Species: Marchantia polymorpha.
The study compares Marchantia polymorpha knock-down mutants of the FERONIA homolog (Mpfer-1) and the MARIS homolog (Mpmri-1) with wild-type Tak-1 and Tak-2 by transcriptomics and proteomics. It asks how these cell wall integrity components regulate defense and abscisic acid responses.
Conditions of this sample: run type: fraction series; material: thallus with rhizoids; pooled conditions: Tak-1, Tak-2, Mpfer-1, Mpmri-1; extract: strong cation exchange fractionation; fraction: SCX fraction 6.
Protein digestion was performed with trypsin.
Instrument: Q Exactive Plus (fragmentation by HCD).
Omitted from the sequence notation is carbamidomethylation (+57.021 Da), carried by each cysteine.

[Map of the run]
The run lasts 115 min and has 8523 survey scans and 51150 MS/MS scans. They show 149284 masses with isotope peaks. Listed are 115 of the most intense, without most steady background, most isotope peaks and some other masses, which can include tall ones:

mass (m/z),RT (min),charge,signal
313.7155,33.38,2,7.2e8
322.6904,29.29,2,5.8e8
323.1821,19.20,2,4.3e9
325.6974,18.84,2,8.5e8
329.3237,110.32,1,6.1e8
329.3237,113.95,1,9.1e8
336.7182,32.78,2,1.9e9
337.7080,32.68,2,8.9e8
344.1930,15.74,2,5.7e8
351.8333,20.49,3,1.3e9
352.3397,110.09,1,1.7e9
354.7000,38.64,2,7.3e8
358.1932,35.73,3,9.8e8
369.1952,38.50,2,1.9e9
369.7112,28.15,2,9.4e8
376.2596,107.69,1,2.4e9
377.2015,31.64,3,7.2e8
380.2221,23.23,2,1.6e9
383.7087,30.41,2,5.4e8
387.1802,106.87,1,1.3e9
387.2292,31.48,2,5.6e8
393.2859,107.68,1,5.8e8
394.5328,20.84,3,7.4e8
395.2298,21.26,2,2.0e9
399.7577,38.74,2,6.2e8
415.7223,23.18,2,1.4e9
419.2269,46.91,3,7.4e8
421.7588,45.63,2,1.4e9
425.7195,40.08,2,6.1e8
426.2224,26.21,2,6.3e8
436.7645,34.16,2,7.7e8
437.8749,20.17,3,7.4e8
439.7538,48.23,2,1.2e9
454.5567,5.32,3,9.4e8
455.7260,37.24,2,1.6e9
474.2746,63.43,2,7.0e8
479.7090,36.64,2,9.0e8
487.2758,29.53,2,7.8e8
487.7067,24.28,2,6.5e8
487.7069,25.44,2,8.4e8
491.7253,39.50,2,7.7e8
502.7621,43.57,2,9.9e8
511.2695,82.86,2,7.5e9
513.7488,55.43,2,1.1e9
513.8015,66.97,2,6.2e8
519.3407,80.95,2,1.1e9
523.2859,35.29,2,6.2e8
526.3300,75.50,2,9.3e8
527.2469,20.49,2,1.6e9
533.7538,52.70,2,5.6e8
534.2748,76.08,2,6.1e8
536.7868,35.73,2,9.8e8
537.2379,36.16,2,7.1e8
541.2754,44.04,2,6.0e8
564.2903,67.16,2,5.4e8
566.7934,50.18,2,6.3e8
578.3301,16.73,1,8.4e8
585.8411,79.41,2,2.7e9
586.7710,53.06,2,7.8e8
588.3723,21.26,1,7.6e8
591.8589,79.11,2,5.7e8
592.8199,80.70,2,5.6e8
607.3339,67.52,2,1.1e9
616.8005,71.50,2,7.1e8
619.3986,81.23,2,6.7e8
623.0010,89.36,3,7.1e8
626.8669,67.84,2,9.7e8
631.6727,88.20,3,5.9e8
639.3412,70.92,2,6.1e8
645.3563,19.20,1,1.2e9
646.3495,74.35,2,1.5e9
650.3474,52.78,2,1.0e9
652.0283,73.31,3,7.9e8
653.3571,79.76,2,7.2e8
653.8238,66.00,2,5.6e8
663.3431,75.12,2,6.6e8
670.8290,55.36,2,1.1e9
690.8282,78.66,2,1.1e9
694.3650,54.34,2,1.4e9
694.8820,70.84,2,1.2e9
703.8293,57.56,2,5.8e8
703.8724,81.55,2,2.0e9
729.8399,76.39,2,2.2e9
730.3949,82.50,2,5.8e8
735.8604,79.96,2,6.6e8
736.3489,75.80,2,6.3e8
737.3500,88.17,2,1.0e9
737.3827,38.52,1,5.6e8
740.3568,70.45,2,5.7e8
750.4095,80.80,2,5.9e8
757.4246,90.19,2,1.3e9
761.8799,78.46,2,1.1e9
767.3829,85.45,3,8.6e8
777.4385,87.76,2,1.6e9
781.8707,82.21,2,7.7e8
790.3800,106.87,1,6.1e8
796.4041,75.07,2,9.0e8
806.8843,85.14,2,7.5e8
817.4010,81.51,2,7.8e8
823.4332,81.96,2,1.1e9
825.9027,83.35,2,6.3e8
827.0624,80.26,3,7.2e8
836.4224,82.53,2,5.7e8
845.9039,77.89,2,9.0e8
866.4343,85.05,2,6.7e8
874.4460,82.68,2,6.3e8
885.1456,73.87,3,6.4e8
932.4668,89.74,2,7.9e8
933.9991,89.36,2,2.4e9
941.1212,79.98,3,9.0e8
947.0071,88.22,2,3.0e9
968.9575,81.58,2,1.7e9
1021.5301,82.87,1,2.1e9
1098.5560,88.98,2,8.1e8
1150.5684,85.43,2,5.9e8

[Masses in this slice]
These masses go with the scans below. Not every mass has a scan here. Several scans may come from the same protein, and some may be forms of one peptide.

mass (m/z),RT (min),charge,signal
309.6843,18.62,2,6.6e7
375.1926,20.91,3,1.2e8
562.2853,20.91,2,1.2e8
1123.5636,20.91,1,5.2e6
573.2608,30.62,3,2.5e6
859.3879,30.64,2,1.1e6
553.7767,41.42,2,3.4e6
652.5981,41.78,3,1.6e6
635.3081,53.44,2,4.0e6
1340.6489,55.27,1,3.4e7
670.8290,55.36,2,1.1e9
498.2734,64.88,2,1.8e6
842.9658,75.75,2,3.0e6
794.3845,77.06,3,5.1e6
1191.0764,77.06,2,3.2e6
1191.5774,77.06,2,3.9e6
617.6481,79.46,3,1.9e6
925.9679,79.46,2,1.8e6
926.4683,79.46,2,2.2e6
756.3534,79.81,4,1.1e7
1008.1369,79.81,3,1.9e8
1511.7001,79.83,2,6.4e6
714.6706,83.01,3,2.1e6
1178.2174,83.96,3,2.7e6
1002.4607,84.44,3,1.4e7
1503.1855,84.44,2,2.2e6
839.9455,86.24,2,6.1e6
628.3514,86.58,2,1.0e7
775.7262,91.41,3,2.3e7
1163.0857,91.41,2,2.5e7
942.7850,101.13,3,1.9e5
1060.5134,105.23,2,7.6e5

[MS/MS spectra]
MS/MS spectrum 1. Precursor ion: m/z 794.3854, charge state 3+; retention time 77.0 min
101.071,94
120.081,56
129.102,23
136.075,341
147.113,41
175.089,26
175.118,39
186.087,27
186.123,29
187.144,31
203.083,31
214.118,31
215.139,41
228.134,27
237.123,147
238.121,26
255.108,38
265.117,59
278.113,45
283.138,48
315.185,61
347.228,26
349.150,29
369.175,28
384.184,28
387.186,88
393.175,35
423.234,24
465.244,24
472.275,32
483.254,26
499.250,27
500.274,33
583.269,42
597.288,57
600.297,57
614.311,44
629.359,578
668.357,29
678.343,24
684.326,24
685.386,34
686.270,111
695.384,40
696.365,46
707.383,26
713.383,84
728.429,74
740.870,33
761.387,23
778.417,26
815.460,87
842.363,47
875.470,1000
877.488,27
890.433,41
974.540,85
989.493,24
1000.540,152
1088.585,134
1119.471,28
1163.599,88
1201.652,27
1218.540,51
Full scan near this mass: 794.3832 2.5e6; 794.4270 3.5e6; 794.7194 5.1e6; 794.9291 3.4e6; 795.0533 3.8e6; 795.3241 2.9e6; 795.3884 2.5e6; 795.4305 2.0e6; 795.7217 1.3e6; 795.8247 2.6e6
Fragment matches:
101.071 imm(Q)
120.081 imm(F)
129.102 y1-H2O+
136.075 imm(Y)
147.113 y1+
237.123 a2+
265.117 b2+
283.138 internal PGQ
315.185 y6++
347.228 y3+
349.150 internal YGQ
384.184 internal PGQT
393.175 b3+
483.254 internal PGQTV
629.359 y6+
728.429 y7+
761.387 y14-H2O++
815.460 y8+
842.363 b7+
1000.540 y10+
1119.471 b9+
1163.599 y11+
1218.540 b10+
Likeliest peptide: TYQSTNFYNVYGQSVPGQTVK (confidence 0.99)

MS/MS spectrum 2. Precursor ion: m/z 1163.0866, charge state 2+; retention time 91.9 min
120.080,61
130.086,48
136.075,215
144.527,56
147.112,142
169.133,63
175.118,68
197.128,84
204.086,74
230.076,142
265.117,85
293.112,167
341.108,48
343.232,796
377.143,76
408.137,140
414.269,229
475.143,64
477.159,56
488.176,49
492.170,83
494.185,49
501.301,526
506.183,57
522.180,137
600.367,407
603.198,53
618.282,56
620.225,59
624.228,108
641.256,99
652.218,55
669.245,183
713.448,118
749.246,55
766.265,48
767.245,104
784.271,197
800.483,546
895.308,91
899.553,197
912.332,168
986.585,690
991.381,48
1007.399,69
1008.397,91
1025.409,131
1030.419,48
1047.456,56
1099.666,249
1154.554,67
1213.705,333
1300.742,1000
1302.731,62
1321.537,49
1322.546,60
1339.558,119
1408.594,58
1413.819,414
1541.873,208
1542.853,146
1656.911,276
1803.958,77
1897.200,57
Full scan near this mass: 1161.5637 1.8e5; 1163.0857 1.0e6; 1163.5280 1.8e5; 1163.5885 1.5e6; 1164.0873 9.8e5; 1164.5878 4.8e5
Fragment matches:
120.080 imm(F)
130.086 y1-NH3+
136.075 imm(Y)
147.112 y1+
169.133 internal PV-CO
197.128 internal PV
230.076 internal DN
265.117 a2+
293.112 b2+
343.232 y3+
377.143 internal DNF
408.137 b3+
414.269 y4+
492.170 internal DNFD
494.185 a4+
501.301 y5+
506.183 internal EDNF
522.180 b4+
600.367 y6+
641.256 a5+
652.218 b5-NH3+
669.245 b5+
713.448 y7+
766.265 b6-H2O+
767.245 b6-NH3+
784.271 b6+
800.483 y8+
895.308 b7-NH3+
899.553 y9+
912.332 b7+
986.585 y10+
1007.399 b8-H2O+
1008.397 b8-NH3+
1025.409 b8+
1099.666 y11+
1154.554 p-NH3++
1213.705 y12+
1300.742 y13+
1322.546 b11-NH3+
1339.558 b11+
1408.594 b12-H2O+
1413.819 y14+
1541.873 y15+
1656.911 y16+
1803.958 y17+
Likeliest peptide: YEDNFDQLSNLSVSIVSAPVK (confidence 0.99)

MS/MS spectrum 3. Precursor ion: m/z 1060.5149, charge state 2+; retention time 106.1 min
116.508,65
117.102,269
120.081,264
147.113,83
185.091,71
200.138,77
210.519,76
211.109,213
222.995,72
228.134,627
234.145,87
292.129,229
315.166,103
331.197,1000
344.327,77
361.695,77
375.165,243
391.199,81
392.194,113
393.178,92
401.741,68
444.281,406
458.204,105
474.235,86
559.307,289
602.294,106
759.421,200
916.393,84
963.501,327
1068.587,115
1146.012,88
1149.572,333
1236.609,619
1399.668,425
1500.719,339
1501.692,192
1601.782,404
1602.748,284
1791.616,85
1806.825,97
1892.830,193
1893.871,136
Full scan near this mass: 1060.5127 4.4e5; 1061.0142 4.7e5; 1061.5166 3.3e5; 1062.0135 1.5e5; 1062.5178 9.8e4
Fragment matches:
120.081 imm(F)
147.113 y1+
185.091 internal PS
200.138 a2+
211.109 b2-NH3+
228.134 b2+
234.145 y2+
292.129 internal SGF
315.166 b3+
331.197 y3+
393.178 internal SGFT
444.281 y4+
559.307 y5+
602.294 b6-H2O+
759.421 y7+
1149.572 y11+
1236.609 y12+
1399.668 y13+
1500.719 y14+
Likeliest peptide: VQSGFTTYSGEGFTVDLPSK (confidence 0.99)

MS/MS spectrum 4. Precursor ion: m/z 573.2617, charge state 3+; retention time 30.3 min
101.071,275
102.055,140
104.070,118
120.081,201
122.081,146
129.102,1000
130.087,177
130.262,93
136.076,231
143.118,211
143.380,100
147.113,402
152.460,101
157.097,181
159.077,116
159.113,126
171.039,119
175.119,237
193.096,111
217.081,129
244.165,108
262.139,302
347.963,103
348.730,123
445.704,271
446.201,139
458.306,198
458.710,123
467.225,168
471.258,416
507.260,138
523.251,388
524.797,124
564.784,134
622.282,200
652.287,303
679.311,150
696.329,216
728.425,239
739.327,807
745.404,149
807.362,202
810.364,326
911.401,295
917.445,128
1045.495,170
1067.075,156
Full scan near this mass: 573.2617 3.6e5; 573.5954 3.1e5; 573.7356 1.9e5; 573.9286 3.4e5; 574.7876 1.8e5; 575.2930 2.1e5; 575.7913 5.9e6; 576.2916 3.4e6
Fragment matches:
101.071 imm(Q)
102.055 imm(E)
120.081 b2-H2O++
129.102 y1-H2O+
130.087 y1-NH3+
136.076 imm(Y)
147.113 y1+
159.077 internal AS
217.081 internal SE
262.139 y2+
445.704 b8-H2O++
446.201 b8-NH3++
507.260 b4+
523.251 y5+
622.282 b5+
652.287 y6+
679.311 b6+
739.327 y7+
807.362 b7+
810.364 y8+
911.401 y9+
Likeliest peptide: KQSYDGQTASEGGFDK (confidence 0.99)

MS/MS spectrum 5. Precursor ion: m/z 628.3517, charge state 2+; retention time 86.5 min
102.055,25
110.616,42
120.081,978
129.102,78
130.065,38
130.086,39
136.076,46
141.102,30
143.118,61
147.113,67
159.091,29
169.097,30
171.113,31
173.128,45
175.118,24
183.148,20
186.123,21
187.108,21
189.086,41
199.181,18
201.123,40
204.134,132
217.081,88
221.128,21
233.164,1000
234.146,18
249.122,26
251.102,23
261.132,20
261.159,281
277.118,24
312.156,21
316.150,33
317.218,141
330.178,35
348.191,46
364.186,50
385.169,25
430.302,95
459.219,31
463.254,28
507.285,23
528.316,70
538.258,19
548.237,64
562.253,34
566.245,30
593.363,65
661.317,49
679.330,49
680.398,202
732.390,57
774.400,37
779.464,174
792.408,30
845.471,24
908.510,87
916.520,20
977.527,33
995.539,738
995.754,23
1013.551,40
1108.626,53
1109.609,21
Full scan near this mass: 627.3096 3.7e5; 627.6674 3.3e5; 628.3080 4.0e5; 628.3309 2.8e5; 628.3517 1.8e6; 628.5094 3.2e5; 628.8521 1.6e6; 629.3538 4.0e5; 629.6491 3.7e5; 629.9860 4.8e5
Fragment matches:
102.055 imm(E)
120.081 imm(F)
129.102 y1-H2O+
130.086 y1-NH3+
136.076 imm(Y)
143.118 internal LG-CO
147.113 y1+
171.113 internal LG
173.128 internal LS-CO
186.123 y2-H2O+
187.108 y2-NH3+
189.086 internal SE-CO
201.123 internal LS
204.134 y2+
217.081 internal SE
233.164 a2+
251.102 internal SY
261.159 b2+
316.150 internal SEV
317.218 y3+
330.178 b3-H2O+
348.191 b3+
364.186 internal SYL
430.302 y4+
459.219 b4-H2O+
463.254 internal VSYL
593.363 y5+
680.398 y6+
779.464 y7+
908.510 y8+
977.527 y9-H2O+
995.539 y9+
1108.626 y10+
Likeliest peptide: FLSEVSYLLGK (confidence 0.99)

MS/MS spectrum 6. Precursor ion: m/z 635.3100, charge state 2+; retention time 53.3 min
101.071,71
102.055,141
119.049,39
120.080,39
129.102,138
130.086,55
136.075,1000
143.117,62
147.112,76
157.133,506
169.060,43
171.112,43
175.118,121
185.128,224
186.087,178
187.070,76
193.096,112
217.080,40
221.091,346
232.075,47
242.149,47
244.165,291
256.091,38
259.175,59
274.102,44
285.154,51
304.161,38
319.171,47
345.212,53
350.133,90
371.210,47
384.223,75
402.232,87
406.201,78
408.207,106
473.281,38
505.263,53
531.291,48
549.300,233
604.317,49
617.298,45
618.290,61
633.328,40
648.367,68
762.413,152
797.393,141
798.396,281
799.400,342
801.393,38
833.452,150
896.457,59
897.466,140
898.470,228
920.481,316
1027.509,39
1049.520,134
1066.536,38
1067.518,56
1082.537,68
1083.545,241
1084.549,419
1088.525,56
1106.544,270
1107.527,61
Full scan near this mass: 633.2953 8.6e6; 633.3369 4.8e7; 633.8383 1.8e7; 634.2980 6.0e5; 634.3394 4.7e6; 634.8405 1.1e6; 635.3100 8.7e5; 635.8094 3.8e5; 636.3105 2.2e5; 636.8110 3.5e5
Fragment matches:
102.055 imm(E)
120.080 imm(F)
129.102 y1-H2O+
130.086 y1-NH3+
136.075 imm(Y)
147.112 y1+
169.060 internal GE-H2O
186.087 internal AN
187.070 internal GE
193.096 a2+
217.080 internal ES
221.091 b2+
244.165 y2+
256.091 internal GES-H2O
274.102 internal GES
285.154 internal ANV
345.212 y3+
350.133 b3+
384.223 y4-H2O+
402.232 y4+
531.291 y5-H2O+
549.300 y5+
648.367 y6+
762.413 y7+
833.452 y8+
920.481 y9+
1049.520 y10+
1088.525 y11-H2O+
1106.544 y11+
Likeliest peptide: YGESANVFGTPK (confidence 0.99)

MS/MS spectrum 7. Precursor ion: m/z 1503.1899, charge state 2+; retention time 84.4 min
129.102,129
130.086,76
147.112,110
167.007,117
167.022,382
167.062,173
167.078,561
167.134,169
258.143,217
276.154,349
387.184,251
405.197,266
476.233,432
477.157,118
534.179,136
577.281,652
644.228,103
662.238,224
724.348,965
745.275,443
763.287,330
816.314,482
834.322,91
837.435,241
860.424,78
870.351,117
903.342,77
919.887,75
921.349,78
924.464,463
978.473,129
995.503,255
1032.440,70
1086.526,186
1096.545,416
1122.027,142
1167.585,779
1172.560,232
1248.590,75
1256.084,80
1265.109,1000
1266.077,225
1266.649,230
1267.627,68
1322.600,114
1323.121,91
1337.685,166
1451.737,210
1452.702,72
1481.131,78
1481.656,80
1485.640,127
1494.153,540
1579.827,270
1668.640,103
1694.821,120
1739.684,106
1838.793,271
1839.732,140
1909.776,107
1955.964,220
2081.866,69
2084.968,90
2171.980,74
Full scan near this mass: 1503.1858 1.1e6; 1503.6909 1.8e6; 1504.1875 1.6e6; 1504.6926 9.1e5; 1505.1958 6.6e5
Fragment matches:
129.102 y1-H2O+
130.086 y1-NH3+
147.112 y1+
258.143 y2-H2O+
276.154 y2+
387.184 y3-H2O+
405.197 y3+
476.233 y4+
477.157 b4+
534.179 b5+
577.281 y5+
644.228 b6-H2O+
662.238 b6+
724.348 y6+
745.275 b7-H2O+
763.287 b7+
816.314 b8-H2O+
834.322 b8+
837.435 y7+
870.351 b17++
903.342 b9-H2O+
919.887 b18++
921.349 b9+
924.464 y8+
978.473 y19++
995.503 y9+
1032.440 b21-H2O++
1086.526 y21++
1096.545 y10+
1122.027 y22++
1167.585 y11+
1172.560 y23++
1256.084 y25-H2O++
1265.109 y25++
1266.649 y12+
1322.600 y26++
1337.685 y13+
1451.737 y14+
1494.153 p-H2O++
1579.827 y15+
1739.684 b17+
1838.793 b18+
1955.964 y19+
2081.866 b21+
Likeliest peptide: (pyro)-QSYDGQTASEGGFDKNAVATASIFTAEEK (confidence 0.99)

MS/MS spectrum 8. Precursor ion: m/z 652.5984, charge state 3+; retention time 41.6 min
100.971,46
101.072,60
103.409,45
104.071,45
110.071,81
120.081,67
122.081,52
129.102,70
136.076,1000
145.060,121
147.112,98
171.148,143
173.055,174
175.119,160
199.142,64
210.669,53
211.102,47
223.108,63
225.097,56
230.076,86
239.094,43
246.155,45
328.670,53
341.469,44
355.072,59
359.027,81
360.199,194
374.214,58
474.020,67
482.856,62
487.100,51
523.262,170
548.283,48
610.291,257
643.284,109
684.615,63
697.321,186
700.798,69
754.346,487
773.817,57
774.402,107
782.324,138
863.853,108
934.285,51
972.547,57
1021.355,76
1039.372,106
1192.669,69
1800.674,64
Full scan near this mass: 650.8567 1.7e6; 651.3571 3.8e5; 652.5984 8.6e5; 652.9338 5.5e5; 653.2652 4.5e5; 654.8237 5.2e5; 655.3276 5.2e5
Fragment matches:
101.072 imm(Q)
110.071 imm(H)
136.076 imm(Y)
145.060 a2+
173.055 b2+
175.119 y1+
230.076 b3+
360.199 y3+
523.262 y4+
610.291 y5+
643.284 y12++
697.321 y6+
700.798 y13++
754.346 y7+
773.817 y14-NH3++
782.324 y14++
863.853 y15++
1021.355 b10-H2O+
1039.372 b10+
Likeliest peptide: DGGYYDHGSSYGSSYGQR (confidence 0.99)

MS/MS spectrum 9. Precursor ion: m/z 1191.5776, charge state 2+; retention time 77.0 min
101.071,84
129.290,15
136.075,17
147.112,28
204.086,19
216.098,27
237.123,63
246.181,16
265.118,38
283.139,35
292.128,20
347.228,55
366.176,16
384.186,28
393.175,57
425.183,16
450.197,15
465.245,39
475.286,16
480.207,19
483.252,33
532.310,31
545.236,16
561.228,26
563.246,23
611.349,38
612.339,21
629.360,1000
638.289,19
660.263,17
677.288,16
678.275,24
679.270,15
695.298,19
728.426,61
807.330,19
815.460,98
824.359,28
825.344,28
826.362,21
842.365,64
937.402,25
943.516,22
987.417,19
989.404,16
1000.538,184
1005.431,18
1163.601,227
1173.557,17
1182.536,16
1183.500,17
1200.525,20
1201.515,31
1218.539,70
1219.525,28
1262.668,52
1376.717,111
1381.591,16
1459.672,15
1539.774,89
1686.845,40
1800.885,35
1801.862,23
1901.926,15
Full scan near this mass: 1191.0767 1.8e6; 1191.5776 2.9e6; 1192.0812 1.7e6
Fragment matches:
101.071 imm(Q)
136.075 imm(Y)
147.112 y1+
216.098 internal QS
237.123 a2+
246.181 y2+
265.118 b2+
283.139 internal PGQ
292.128 internal YQ
347.228 y3+
384.186 internal PGQT
393.175 b3+
425.183 internal NFY
450.197 internal STNF
475.286 y4+
480.207 b4+
483.252 internal PGQTV
532.310 y5+
563.246 b5-H2O+
611.349 y6-H2O+
612.339 y6-NH3+
629.360 y6+
677.288 b6-H2O+
678.275 b6-NH3+
695.298 b6+
728.426 y7+
815.460 y8+
824.359 b7-H2O+
825.344 b7-NH3+
842.365 b7+
943.516 y9+
987.417 b8-H2O+
1000.538 y10+
1005.431 b8+
1163.601 y11+
1200.525 b10-H2O+
1201.515 b10-NH3+
1218.539 b10+
1262.668 y12+
1376.717 y13+
1381.591 b11+
1539.774 y14+
1686.845 y15+
1800.885 y16+
1901.926 y17+
Likeliest peptide: TYQSTNFYNVYGQSVPGQTVK via the M+1 peak (confidence 0.99)

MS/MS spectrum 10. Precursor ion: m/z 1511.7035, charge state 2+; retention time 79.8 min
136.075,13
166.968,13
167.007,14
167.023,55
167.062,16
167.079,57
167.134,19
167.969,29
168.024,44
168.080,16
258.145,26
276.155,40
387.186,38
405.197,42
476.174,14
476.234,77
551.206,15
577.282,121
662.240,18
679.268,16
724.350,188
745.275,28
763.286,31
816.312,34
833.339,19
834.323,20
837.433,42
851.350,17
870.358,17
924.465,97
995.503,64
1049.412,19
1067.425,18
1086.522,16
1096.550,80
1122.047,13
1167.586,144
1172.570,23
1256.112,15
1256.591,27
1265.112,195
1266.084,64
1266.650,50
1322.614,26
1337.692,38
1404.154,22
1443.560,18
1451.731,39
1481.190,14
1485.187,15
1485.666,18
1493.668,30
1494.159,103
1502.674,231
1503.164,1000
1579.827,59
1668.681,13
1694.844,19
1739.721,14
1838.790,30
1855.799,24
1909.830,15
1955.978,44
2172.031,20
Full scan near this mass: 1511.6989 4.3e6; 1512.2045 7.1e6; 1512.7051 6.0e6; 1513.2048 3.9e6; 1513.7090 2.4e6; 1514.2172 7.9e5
Against scan 7, the neutral mass is about 17.03 Da heavier. Shared peaks include that scan's y14+, y15+, y19+, y21++, y22++, y23++, y25++ and y26++. Moved by the same mass: that scan's b5+ to 551.206, b6+ to 679.268, b8+ to 851.350, b18+ to 1855.799.
Fragment matches:
136.075 imm(Y)
258.145 y2-H2O+
276.155 y2+
387.186 y3-H2O+
405.197 y3+
476.174 b4-H2O+
476.234 y4+
551.206 b5+
577.282 y5+
662.240 b6-NH3+
679.268 b6+
724.350 y6+
763.286 b7-NH3+
833.339 b8-H2O+
834.323 b8-NH3+
837.433 y7+
851.350 b8+
870.358 b17-NH3++
924.465 y8+
995.503 y9+
1049.412 b10-H2O+
1067.425 b10+
1086.522 y21++
1096.550 y10+
1122.047 y22++
1167.586 y11+
1172.570 y23++
1256.112 y25-H2O++
1256.591 y25-NH3++
1265.112 y25++
1266.650 y12+
1322.614 y26++
1337.692 y13+
1404.154 y27++
1443.560 b14+
1451.731 y14+
1579.827 y15+
1668.681 b16-NH3+
1694.844 y16+
1739.721 b17-NH3+
1838.790 b18-NH3+
1855.799 b18+
1909.830 b19-NH3+
1955.978 y19+
2172.031 y21+
Likeliest peptide: QSYDGQTASEGGFDKNAVATASIFTAEEK (confidence 0.99)

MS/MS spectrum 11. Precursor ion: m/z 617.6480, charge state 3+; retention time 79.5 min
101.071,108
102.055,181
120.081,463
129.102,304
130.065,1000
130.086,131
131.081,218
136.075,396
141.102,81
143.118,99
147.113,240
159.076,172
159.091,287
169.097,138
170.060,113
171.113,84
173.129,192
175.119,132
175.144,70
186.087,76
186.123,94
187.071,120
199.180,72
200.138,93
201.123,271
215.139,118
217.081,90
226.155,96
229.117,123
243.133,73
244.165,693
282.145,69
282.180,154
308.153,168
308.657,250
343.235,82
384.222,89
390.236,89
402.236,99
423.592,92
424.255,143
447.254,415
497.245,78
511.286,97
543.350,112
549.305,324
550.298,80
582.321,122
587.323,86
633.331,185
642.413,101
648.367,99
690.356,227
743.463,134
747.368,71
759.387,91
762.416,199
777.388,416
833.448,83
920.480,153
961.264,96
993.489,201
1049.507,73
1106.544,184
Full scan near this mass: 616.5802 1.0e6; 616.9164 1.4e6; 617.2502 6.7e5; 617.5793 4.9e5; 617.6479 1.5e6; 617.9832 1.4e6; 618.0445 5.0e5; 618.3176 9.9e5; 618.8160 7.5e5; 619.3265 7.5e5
Relative to scan 6, this peptide measures about 581.32 Da heavier. Recurring here: that scan's y4+, y5+, y6+, y7+, y8+, y9+, y10+ and y11+.
Fragment matches:
102.055 imm(E)
120.081 imm(F)
129.102 y1-H2O+
130.086 y1-NH3+
131.081 a2+
136.075 imm(Y)
147.113 y1+
159.076 b2+
226.155 y2-H2O+
244.165 y2+
282.180 internal PAL
384.222 y4-H2O+
402.236 y4+
424.255 internal PALAA
511.286 b6+
549.305 y5+
582.321 b7+
648.367 y6+
762.416 y7+
833.448 y8+
920.480 y9+
1049.507 y10+
1106.544 y11+
Likeliest peptide: ASPALAAYGESANVFGTPK (confidence 0.99)

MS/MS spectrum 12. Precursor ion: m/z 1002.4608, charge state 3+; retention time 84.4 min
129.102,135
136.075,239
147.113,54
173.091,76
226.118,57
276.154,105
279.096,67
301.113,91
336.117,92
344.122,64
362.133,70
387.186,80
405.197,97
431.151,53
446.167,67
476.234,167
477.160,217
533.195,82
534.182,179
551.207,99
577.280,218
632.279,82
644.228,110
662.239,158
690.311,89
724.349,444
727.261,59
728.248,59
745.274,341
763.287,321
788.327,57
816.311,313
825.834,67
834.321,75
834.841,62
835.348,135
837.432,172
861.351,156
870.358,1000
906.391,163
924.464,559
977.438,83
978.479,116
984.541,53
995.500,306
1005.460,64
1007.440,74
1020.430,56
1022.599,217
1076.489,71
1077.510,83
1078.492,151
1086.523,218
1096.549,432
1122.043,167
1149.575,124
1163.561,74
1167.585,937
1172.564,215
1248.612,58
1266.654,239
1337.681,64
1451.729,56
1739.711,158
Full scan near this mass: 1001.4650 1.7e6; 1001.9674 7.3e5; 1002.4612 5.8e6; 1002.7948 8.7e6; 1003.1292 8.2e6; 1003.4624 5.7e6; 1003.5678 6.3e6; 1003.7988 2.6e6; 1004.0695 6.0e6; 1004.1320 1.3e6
Same neutral mass as scan 7, in a different charge state and at about the same time. Shared peaks include that scan's y11+, y12+, y13+, y14+, y19++, y21++, y22++ and y23++.
Fragment matches:
129.102 y1-H2O+
136.075 imm(Y)
147.113 y1+
173.091 internal TA
276.154 y2+
279.096 internal YD
301.113 internal DGQ
336.117 internal YDG
344.122 b3-H2O+
362.133 b3+
387.186 y3-H2O+
405.197 y3+
476.234 y4+
477.160 b4+
534.182 b5+
577.280 y5+
644.228 b6-H2O+
662.239 b6+
724.349 y6+
745.274 b7-H2O+
763.287 b7+
816.311 b8-H2O+
825.834 b16-H2O++
834.321 b8+
834.841 b16++
837.432 y7+
861.351 b17-H2O++
870.358 b17++
924.464 y8+
978.479 y19++
995.500 y9+
1077.510 y21-H2O++
1086.523 y21++
1096.549 y10+
1122.043 y22++
1149.575 y11-H2O+
1163.561 y23-H2O++
1167.585 y11+
1172.564 y23++
1266.654 y12+
1337.681 y13+
1451.729 y14+
1739.711 b17+
Likeliest peptide: (pyro)-QSYDGQTASEGGFDKNAVATASIFTAEEK (confidence 0.99)

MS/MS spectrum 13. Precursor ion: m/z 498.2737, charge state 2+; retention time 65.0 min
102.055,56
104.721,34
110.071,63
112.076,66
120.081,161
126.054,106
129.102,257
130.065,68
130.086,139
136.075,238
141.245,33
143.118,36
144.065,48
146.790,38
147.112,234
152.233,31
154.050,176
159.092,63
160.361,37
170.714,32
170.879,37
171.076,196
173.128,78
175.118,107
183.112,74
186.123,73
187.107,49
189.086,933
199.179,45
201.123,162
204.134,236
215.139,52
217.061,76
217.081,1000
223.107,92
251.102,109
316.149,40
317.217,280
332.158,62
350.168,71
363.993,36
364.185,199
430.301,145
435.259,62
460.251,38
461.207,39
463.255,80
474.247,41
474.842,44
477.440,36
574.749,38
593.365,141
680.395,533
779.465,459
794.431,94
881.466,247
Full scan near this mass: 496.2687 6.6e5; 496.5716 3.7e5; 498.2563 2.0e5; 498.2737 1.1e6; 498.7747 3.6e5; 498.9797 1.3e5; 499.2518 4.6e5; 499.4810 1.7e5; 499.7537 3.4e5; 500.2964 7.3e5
Against scan 5, the neutral mass is about 260.16 Da lighter. Shared peaks include that scan's y1+, y2+, y3+, y4+, y5+, y6+ and y7+.
Fragment matches:
102.055 imm(E)
129.102 y1-H2O+
130.086 y1-NH3+
136.075 imm(Y)
147.112 y1+
186.123 y2-H2O+
187.107 y2-NH3+
189.086 a2+
204.134 y2+
217.081 b2+
223.107 internal SY-CO
251.102 internal SY
316.149 b3+
317.217 y3+
332.158 internal VSY-H2O
350.168 internal VSY
364.185 internal SYL
430.301 y4+
463.255 internal VSYL
593.365 y5+
680.395 y6+
779.465 y7+
Likeliest peptide: SEVSYLLGK (confidence 0.99)

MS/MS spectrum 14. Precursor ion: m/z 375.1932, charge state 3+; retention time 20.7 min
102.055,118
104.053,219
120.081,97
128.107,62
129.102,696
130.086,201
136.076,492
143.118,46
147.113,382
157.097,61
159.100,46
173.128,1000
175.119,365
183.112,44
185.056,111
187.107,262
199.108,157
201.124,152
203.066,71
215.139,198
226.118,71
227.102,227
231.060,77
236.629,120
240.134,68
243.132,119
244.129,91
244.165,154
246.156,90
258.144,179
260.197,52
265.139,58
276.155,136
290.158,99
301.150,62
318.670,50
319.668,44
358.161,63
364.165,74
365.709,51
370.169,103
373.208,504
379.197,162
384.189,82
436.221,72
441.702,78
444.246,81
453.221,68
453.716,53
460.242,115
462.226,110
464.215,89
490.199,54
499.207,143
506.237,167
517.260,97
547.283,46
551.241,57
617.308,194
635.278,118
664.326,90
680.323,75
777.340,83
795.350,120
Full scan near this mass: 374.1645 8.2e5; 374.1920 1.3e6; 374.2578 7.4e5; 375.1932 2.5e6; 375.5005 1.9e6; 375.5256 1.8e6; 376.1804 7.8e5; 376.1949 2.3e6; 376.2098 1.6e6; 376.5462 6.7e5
Fragment matches:
102.055 imm(E)
129.102 y1-H2O+
130.086 y1-NH3+
136.076 imm(Y)
147.113 y1+
173.128 a2+
183.112 b2-H2O+
187.107 y3++
199.108 internal PE-CO
201.124 b2+
227.102 internal PE
244.129 internal KD
258.144 y2-H2O+
276.155 y2+
373.208 y3+
444.246 b4+
453.221 y8-H2O++
453.716 y8-NH3++
460.242 y4+
462.226 y8++
464.215 internal KDYG
517.260 y5+
664.326 b6+
680.323 y6+
777.340 y7-H2O+
795.350 y7+
Likeliest peptide: SIKDYGSPEK (confidence 0.99)

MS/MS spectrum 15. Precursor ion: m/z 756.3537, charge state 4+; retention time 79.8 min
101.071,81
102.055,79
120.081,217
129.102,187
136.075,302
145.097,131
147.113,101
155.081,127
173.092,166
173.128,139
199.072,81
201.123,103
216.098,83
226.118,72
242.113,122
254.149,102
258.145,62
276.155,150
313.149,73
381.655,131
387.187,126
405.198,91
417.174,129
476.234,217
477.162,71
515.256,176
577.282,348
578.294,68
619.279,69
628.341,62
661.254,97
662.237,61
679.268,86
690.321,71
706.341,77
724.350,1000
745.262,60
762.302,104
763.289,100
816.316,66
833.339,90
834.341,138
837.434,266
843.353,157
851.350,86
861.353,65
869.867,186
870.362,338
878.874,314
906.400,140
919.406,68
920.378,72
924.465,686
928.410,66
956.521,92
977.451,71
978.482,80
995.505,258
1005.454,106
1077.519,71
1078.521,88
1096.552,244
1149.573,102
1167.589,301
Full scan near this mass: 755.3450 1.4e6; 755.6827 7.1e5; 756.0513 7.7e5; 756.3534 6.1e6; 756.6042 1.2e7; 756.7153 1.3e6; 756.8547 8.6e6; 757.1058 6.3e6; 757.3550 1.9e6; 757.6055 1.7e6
The same neutral mass as scan 10, at another charge and at about the same time. Recurring here: that scan's y4+, y5+, y6+, y7+, y8+, y9+, y10+ and y11+.
Fragment matches:
101.071 a1+
102.055 imm(E)
120.081 imm(F)
129.102 y1-H2O+
136.075 imm(Y)
145.097 internal TA-CO
147.113 y1+
155.081 internal TA-H2O
173.092 internal TA
173.128 internal SI-CO
199.072 b2-NH3+
201.123 internal SI
216.098 b2+
258.145 y2-H2O+
276.155 y2+
387.187 y3-H2O+
405.198 y3+
476.234 y4+
477.162 b4-NH3+
577.282 y5+
661.254 b6-H2O+
662.237 b6-NH3+
679.268 b6+
706.341 y6-H2O+
724.350 y6+
762.302 b7-H2O+
763.289 b7-NH3+
833.339 b8-H2O+
837.434 y7+
843.353 b16++
851.350 b8+
869.867 b17-H2O++
870.362 b17-NH3++
878.874 b17++
919.406 b18-H2O++
920.378 b9-H2O+
924.465 y8+
928.410 b18++
978.482 y19++
995.505 y9+
1077.519 y21-H2O++
1096.552 y10+
1149.573 y11-H2O+
1167.589 y11+
Likeliest peptide: QSYDGQTASEGGFDKNAVATASIFTAEEK (confidence 0.99)

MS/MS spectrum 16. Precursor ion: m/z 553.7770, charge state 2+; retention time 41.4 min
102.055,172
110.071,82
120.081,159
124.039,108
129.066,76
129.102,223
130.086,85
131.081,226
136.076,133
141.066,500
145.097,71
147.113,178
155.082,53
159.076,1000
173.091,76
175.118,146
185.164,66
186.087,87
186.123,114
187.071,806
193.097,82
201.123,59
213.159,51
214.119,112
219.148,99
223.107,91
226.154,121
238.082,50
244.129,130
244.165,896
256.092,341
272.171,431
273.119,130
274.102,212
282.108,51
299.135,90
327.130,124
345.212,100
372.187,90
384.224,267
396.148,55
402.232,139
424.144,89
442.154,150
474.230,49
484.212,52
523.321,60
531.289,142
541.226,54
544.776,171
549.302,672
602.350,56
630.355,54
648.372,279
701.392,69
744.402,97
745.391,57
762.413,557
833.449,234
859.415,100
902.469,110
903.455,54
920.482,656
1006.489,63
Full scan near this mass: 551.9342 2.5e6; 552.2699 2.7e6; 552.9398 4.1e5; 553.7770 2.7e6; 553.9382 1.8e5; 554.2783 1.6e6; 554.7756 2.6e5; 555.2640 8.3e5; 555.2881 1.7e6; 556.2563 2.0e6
Compared with scan 6, the neutral mass is about 163.07 Da lighter. Shared peaks include scan 6's y2+, y3+, y4+, y5+, y6+, y7+, y8+ and y9+. Shifted by that mass: scan 6's b3+ to 187.071 (b2+ here).
Fragment matches:
102.055 imm(E)
120.081 imm(F)
129.102 y1-H2O+
130.086 y1-NH3+
147.113 y1+
159.076 a2+
186.087 internal AN
186.123 internal NV-CO
187.071 b2+
214.119 internal NV
226.154 y2-H2O+
244.165 y2+
256.092 b3-H2O+
273.119 internal SAN
274.102 b3+
327.130 b4-H2O+
345.212 y3+
372.187 internal SANV
384.224 y4-H2O+
402.232 y4+
442.154 b5-NH3+
531.289 y5-H2O+
541.226 b6-NH3+
544.776 p-H2O++
549.302 y5+
630.355 y6-H2O+
648.372 y6+
744.402 y7-H2O+
745.391 y7-NH3+
762.413 y7+
833.449 y8+
902.469 y9-H2O+
903.455 y9-NH3+
920.482 y9+
Likeliest peptide: GESANVFGTPK (confidence 0.99)

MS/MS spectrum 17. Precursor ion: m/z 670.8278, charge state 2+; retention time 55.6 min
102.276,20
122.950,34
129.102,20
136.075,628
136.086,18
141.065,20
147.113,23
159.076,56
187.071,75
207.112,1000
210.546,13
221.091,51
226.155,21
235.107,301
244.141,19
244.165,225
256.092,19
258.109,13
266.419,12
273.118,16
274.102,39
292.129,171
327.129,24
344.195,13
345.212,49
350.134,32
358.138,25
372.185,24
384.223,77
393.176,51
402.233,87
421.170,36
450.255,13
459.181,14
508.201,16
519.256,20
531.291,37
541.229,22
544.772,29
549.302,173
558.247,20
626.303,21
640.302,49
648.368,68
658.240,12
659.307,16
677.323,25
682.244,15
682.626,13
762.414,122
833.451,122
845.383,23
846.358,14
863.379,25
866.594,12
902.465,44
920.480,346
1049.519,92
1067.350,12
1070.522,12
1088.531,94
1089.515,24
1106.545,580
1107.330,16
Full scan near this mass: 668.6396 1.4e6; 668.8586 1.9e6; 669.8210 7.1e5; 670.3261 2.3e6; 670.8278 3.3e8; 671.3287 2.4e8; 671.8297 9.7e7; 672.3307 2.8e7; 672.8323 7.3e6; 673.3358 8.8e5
Compared with scan 6, the neutral mass is about 71.04 Da heavier. The peaks in common include scan 6's y4+, y5+, y6+, y7+, y8+, y9+, y10+ and y11+. Moved by the same mass: scan 6's b2+ to 292.129 (b3+ here), b3+ to 421.170 (b4+ here).
Fragment matches:
129.102 y1-H2O+
136.075 imm(Y)
141.065 internal SA-H2O
147.113 y1+
159.076 internal SA
187.071 internal GE
207.112 a2+
221.091 internal YG
226.155 y2-H2O+
235.107 b2+
244.165 y2+
256.092 internal GES-H2O
273.118 internal SAN
274.102 internal GES
292.129 b3+
345.212 y3+
350.134 internal YGE
372.185 internal SANV
384.223 y4-H2O+
393.176 a4+
402.233 y4+
421.170 b4+
508.201 b5+
531.291 y5-H2O+
544.772 y11-H2O++
549.302 y5+
626.303 y12-H2O++
648.368 y6+
762.414 y7+
833.451 y8+
902.465 y9-H2O+
920.480 y9+
1049.519 y10+
1088.531 y11-H2O+
1089.515 y11-NH3+
1106.545 y11+
Likeliest peptide: AYGESANVFGTPK (confidence 0.99)

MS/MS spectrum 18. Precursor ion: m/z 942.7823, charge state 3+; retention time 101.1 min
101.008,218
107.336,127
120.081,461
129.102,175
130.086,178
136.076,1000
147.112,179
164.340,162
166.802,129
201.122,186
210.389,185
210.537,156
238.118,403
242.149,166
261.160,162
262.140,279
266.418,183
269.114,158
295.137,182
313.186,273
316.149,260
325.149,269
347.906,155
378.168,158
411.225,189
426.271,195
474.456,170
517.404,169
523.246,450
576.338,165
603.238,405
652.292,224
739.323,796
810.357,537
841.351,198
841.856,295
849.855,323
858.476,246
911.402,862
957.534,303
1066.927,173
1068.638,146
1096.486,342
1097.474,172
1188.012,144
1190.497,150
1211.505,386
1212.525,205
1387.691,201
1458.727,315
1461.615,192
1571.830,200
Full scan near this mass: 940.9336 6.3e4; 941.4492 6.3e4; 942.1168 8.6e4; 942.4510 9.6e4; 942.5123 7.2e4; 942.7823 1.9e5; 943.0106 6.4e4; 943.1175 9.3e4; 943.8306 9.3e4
Against scan 4, this peptide measures about 1108.56 Da heavier. The peaks in common include scan 4's y1+, y2+, y5+, y6+, y7+, y8+ and y9+.
Fragment matches:
120.081 imm(F)
129.102 y1-H2O+
130.086 y1-NH3+
136.076 imm(Y)
147.112 y1+
201.122 internal LS
261.160 b2+
262.140 y2+
316.149 internal SEV
523.246 y5+
652.292 y6+
739.323 y7+
810.357 y8+
911.402 y9+
1096.486 y11+
1211.505 y12+
1461.615 y14+
Likeliest peptide: FLSEVSYLLGKQSYDGQTASEGGFDK (confidence 0.90)

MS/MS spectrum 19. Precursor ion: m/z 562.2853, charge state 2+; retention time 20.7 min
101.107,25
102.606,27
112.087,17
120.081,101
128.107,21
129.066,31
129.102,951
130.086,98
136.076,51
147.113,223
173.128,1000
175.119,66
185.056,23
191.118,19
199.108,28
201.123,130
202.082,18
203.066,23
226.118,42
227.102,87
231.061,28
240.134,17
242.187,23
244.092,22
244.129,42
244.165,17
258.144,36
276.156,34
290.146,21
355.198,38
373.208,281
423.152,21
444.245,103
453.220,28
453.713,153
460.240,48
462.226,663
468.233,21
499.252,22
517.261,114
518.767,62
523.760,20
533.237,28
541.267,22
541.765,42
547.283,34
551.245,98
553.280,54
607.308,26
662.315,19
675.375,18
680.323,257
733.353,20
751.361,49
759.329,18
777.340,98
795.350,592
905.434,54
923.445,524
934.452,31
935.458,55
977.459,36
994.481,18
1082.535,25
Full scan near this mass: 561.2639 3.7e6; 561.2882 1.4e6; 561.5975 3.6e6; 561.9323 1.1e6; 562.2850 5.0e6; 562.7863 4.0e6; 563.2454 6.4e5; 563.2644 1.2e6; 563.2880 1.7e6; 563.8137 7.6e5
The same neutral mass as scan 14, in a different charge state and at about the same time. The peaks in common include that scan's y1+, y2+, y3+, y4+, y5+, y6+, y7+ and y8++.
Fragment matches:
101.107 imm(K)
129.102 y1-H2O+
130.086 y1-NH3+
136.076 imm(Y)
147.113 y1+
173.128 a2+
199.108 internal PE-CO
201.123 b2+
227.102 internal PE
242.187 internal IK
244.129 internal KD
258.144 y2-H2O+
276.156 y2+
355.198 y3-H2O+
373.208 y3+
423.152 internal DYGS
444.245 b4+
453.220 y8-H2O++
453.713 y8-NH3++
460.240 y4+
462.226 y8++
499.252 y5-H2O+
517.261 y5+
518.767 y9++
553.280 p-H2O++
607.308 b5+
662.315 y6-H2O+
680.323 y6+
733.353 b7-H2O+
751.361 b7+
777.340 y7-H2O+
795.350 y7+
905.434 y8-H2O+
923.445 y8+
977.459 b9+
Likeliest peptide: SIKDYGSPEK (confidence 0.99)

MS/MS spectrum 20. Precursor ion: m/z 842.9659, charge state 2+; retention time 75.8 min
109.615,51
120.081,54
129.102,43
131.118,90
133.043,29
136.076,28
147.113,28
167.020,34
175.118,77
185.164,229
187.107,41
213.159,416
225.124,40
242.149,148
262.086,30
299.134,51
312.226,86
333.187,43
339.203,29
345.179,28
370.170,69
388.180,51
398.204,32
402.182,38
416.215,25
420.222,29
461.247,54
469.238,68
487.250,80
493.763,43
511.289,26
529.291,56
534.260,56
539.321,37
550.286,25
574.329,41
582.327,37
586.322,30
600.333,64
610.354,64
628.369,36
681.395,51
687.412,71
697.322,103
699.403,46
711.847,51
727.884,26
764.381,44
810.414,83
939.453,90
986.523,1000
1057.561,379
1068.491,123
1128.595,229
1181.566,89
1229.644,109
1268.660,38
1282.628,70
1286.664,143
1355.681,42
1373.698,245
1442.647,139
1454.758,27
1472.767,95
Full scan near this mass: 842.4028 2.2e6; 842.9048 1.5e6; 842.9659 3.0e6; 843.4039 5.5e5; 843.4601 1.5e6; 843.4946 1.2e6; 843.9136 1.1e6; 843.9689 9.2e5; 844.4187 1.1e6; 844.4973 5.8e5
Fragment matches:
175.118 y1+
185.164 a2+
187.107 internal VS
213.159 b2+
242.149 internal LQ
312.226 b3+
333.187 y3+
345.179 internal VSGT
461.247 y4+
493.763 y9++
539.321 b6-H2O+
574.329 y5+
610.354 b7-H2O+
628.369 b7+
681.395 b8-H2O+
687.412 y6+
699.403 b8+
727.884 y15-H2O++
986.523 y9+
1057.561 y10+
1128.595 y11+
1229.644 y12+
1268.660 y13-H2O+
1286.664 y13+
1355.681 y14-H2O+
1373.698 y14+
1454.758 y15-H2O+
1472.767 y15+
Likeliest peptide: VIVSGTAAPSDILQASR (confidence 0.99)

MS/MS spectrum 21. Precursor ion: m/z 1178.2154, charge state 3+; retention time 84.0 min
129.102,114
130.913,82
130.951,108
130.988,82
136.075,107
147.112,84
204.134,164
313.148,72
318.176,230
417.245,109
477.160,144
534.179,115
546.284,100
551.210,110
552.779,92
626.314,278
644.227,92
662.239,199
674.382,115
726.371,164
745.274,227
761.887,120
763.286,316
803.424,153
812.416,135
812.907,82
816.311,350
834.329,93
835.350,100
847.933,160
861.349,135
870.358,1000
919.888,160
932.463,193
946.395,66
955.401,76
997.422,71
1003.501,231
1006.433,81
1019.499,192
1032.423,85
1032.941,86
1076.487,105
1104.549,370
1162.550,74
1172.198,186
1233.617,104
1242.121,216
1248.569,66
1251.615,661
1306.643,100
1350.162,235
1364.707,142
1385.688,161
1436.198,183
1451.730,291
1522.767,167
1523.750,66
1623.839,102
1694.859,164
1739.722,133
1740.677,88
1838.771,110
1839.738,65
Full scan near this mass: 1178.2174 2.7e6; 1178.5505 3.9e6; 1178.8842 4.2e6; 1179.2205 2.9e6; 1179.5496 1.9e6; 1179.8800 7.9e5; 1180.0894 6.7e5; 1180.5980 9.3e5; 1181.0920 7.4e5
Compared with scan 7, the neutral mass is about 527.26 Da heavier. Shared peaks include scan 7's b6+, b7+, b8+, b17+, b17++, b18+, b18++ and y1+. Shifted by that mass: scan 7's y2+ to 803.424 (y7+ here), y3+ to 932.463 (y8+ here), y4+ to 1003.501 (y9+ here), y5+ to 1104.549 (y10+ here), y6+ to 1251.615 (y11+ here).
Fragment matches:
129.102 y1-H2O+
136.075 imm(Y)
147.112 y1+
204.134 y2+
318.176 y3+
417.245 y4+
477.160 b4+
534.179 b5+
546.284 y5+
552.779 y10++
626.314 y11++
644.227 b6-H2O+
662.239 b6+
674.382 y6+
726.371 y13++
745.274 b7-H2O+
761.887 y14++
763.286 b7+
803.424 y7+
812.416 y15++
816.311 b8-H2O+
834.329 b8+
847.933 y16++
861.349 b17-H2O++
870.358 b17++
919.888 b18++
932.463 y8+
946.395 b19-H2O++
955.401 b19++
997.422 b20-NH3++
1003.501 y9+
1032.941 b21-NH3++
1104.549 y10+
1172.198 p-H2O+++
1233.617 y11-H2O+
1242.121 y24++
1251.615 y11+
1306.643 y25++
1350.162 y26++
1364.707 y12+
1385.688 y27++
1436.198 y28++
1451.730 y13+
1522.767 y14+
1694.859 y16+
1739.722 b17+
1838.771 b18+
Likeliest peptide: (pyro)-QSYDGQTASEGGFDKNAVATASIFTAEEKEVNGK (confidence 0.99)

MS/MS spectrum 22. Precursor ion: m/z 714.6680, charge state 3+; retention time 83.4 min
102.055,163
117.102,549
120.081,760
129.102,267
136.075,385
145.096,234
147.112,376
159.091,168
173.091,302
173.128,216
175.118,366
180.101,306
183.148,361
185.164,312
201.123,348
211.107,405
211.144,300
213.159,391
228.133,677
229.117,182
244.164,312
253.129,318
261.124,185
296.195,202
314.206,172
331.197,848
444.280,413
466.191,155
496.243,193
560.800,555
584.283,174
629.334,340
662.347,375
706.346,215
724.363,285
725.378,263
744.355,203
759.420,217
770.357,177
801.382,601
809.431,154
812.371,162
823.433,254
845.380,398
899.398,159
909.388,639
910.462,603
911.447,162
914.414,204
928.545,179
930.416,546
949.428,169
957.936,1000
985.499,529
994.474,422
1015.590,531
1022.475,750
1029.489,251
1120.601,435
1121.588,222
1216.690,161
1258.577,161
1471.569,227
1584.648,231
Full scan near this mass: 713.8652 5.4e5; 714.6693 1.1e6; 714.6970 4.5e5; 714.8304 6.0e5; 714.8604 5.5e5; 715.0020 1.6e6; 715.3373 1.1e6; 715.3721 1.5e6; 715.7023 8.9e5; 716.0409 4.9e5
Fragment matches:
120.081 imm(F)
129.102 y1-H2O+
136.075 imm(Y)
147.112 y1+
211.107 b2-NH3+
228.133 b2+
331.197 y3+
444.280 y4+
759.420 y7+
812.371 y15++
914.414 y17++
949.428 y18-NH3++
957.936 y18++
1258.577 y12+
Likeliest peptide: VQSGFTTYSGEGFTVDLPSK with a sodium ion in place of a proton (+21.982 Da); the site is not settled (confidence 0.40); alternatively something unlisted (confidence 0.60)

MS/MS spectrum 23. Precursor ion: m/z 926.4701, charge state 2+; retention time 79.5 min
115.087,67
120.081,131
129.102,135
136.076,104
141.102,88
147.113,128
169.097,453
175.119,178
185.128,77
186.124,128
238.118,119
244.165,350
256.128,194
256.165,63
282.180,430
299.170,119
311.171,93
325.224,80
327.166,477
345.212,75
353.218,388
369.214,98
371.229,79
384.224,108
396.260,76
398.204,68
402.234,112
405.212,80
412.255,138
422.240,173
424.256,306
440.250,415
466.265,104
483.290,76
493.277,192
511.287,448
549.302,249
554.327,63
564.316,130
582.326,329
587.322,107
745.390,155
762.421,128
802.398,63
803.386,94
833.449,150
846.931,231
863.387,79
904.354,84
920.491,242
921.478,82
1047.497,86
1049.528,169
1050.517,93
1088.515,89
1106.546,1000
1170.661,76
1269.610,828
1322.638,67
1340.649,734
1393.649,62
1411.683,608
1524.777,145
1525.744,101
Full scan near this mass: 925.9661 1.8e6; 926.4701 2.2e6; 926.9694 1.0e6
Fragment matches:
120.081 imm(F)
129.102 y1-H2O+
136.076 imm(Y)
141.102 internal PA-CO
147.113 y1+
169.097 internal PA
185.128 internal AL
238.118 b3-H2O+
244.165 y2+
256.128 b3+
256.165 internal ALA
282.180 internal PAL
299.170 a4+
327.166 b4+
345.212 y3+
353.218 internal PALA
369.214 internal SPAL
384.224 y4-H2O+
402.234 y4+
405.212 internal VFGT
412.255 a5+
422.240 b5-H2O+
424.256 internal PALAA
440.250 b5+
483.290 a6+
493.277 b6-H2O+
511.287 b6+
549.302 y5+
554.327 a7+
564.316 b7-H2O+
582.326 b7+
587.322 internal PALAAY
745.390 b8+
762.421 y7+
833.449 y8+
846.931 y17++
920.491 y9+
1049.528 y10+
1106.546 y11+
1269.610 y12+
1322.638 y13-H2O+
1340.649 y13+
1411.683 y14+
1524.777 y15+
Likeliest peptide: ASPALAAYGESANVFGTPK via the M+1 peak (confidence 0.99)

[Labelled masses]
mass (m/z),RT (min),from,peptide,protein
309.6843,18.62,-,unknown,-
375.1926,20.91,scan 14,SIKDYGSPEK,23 kDa subunit of oxygen evolving system of photosystem II (A0A176W9F6)
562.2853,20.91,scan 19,SIKDYGSPEK,23 kDa subunit of oxygen evolving system of photosystem II (A0A176W9F6)
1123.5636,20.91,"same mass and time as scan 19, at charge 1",SIKDYGSPEK,23 kDa subunit of oxygen evolving system of photosystem II (A0A176W9F6)
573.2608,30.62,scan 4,KQSYDGQTASEGGFDK,23 kDa subunit of oxygen evolving system of photosystem II (A0A176W9F6)
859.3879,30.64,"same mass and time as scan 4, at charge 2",KQSYDGQTASEGGFDK,23 kDa subunit of oxygen evolving system of photosystem II (A0A176W9F6)
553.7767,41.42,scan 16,GESANVFGTPK,23 kDa subunit of oxygen evolving system of photosystem II (A0A176W9F6)
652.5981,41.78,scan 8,DGGYYDHGSSYGSSYGQR,HMA domain-containing protein (A0AAF6AWH0)
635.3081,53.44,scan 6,YGESANVFGTPK,23 kDa subunit of oxygen evolving system of photosystem II (A0A176W9F6)
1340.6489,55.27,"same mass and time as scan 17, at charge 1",AYGESANVFGTPK,23 kDa subunit of oxygen evolving system of photosystem II (A0A176W9F6)
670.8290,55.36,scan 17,AYGESANVFGTPK,23 kDa subunit of oxygen evolving system of photosystem II (A0A176W9F6)
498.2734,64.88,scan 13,SEVSYLLGK,23 kDa subunit of oxygen evolving system of photosystem II (A0A176W9F6)
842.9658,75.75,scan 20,VIVSGTAAPSDILQASR,HMA domain-containing protein (A0AAF6AWH0)
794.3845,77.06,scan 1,TYQSTNFYNVYGQSVPGQTVK,HMA domain-containing protein (A0AAF6AWH0)
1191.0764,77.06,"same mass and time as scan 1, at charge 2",TYQSTNFYNVYGQSVPGQTVK,HMA domain-containing protein (A0AAF6AWH0)
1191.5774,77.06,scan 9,TYQSTNFYNVYGQSVPGQTVK via the M+1 peak,HMA domain-containing protein (A0AAF6AWH0)
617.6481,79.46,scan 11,ASPALAAYGESANVFGTPK,23 kDa subunit of oxygen evolving system of photosystem II (A0A176W9F6)
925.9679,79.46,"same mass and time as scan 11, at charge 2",ASPALAAYGESANVFGTPK,23 kDa subunit of oxygen evolving system of photosystem II (A0A176W9F6)
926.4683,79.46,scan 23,ASPALAAYGESANVFGTPK via the M+1 peak,23 kDa subunit of oxygen evolving system of photosystem II (A0A176W9F6)
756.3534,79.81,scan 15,QSYDGQTASEGGFDKNAVATASIFTAEEK,23 kDa subunit of oxygen evolving system of photosystem II (A0A176W9F6)
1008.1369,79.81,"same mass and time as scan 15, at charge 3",QSYDGQTASEGGFDKNAVATASIFTAEEK,23 kDa subunit of oxygen evolving system of photosystem II (A0A176W9F6)
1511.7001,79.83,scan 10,QSYDGQTASEGGFDKNAVATASIFTAEEK,23 kDa subunit of oxygen evolving system of photosystem II (A0A176W9F6)
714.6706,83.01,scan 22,VQSGFTTYSGEGFTVDLPSK with a sodium ion in place of a proton (+21.982 Da); the site is not settled (only a guess),"23 kDa subunit of oxygen evolving system of photosystem II (A0A176W9F6), if the peptide is right"
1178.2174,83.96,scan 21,(pyro)-QSYDGQTASEGGFDKNAVATASIFTAEEKEVNGK,23 kDa subunit of oxygen evolving system of photosystem II (A0A176W9F6)
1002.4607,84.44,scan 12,(pyro)-QSYDGQTASEGGFDKNAVATASIFTAEEK,23 kDa subunit of oxygen evolving system of photosystem II (A0A176W9F6)
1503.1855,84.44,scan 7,(pyro)-QSYDGQTASEGGFDKNAVATASIFTAEEK,23 kDa subunit of oxygen evolving system of photosystem II (A0A176W9F6)
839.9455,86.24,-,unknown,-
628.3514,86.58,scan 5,FLSEVSYLLGK,23 kDa subunit of oxygen evolving system of photosystem II (A0A176W9F6)
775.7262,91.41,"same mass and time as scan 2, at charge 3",YEDNFDQLSNLSVSIVSAPVK,23 kDa subunit of oxygen evolving system of photosystem II (A0A176W9F6)
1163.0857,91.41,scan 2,YEDNFDQLSNLSVSIVSAPVK,23 kDa subunit of oxygen evolving system of photosystem II (A0A176W9F6)
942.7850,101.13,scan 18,FLSEVSYLLGKQSYDGQTASEGGFDK,23 kDa subunit of oxygen evolving system of photosystem II (A0A176W9F6)
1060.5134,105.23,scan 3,VQSGFTTYSGEGFTVDLPSK,23 kDa subunit of oxygen evolving system of photosystem II (A0A176W9F6)

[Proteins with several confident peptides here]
- Scans 1, 8, 9 and 20: 3 peptides of HMA domain-containing protein (Mp_3g01980, A0AAF6AWH0). These scans cover residues 101-118, 165-185 and 221-237 of its 248 residues.
- Scans 2, 3, 4, 5, 6, 7, 10, 11, 12, 13, 14, 15, 16, 17, 18, 19, 21 and 23: 13 peptides of 23 kDa subunit of oxygen evolving system of photosystem II (AXG93_509s1060, A0A176W9F6). These scans cover residues 216-254 and 270-345 of its 407 residues. Scan 22 may belong here too.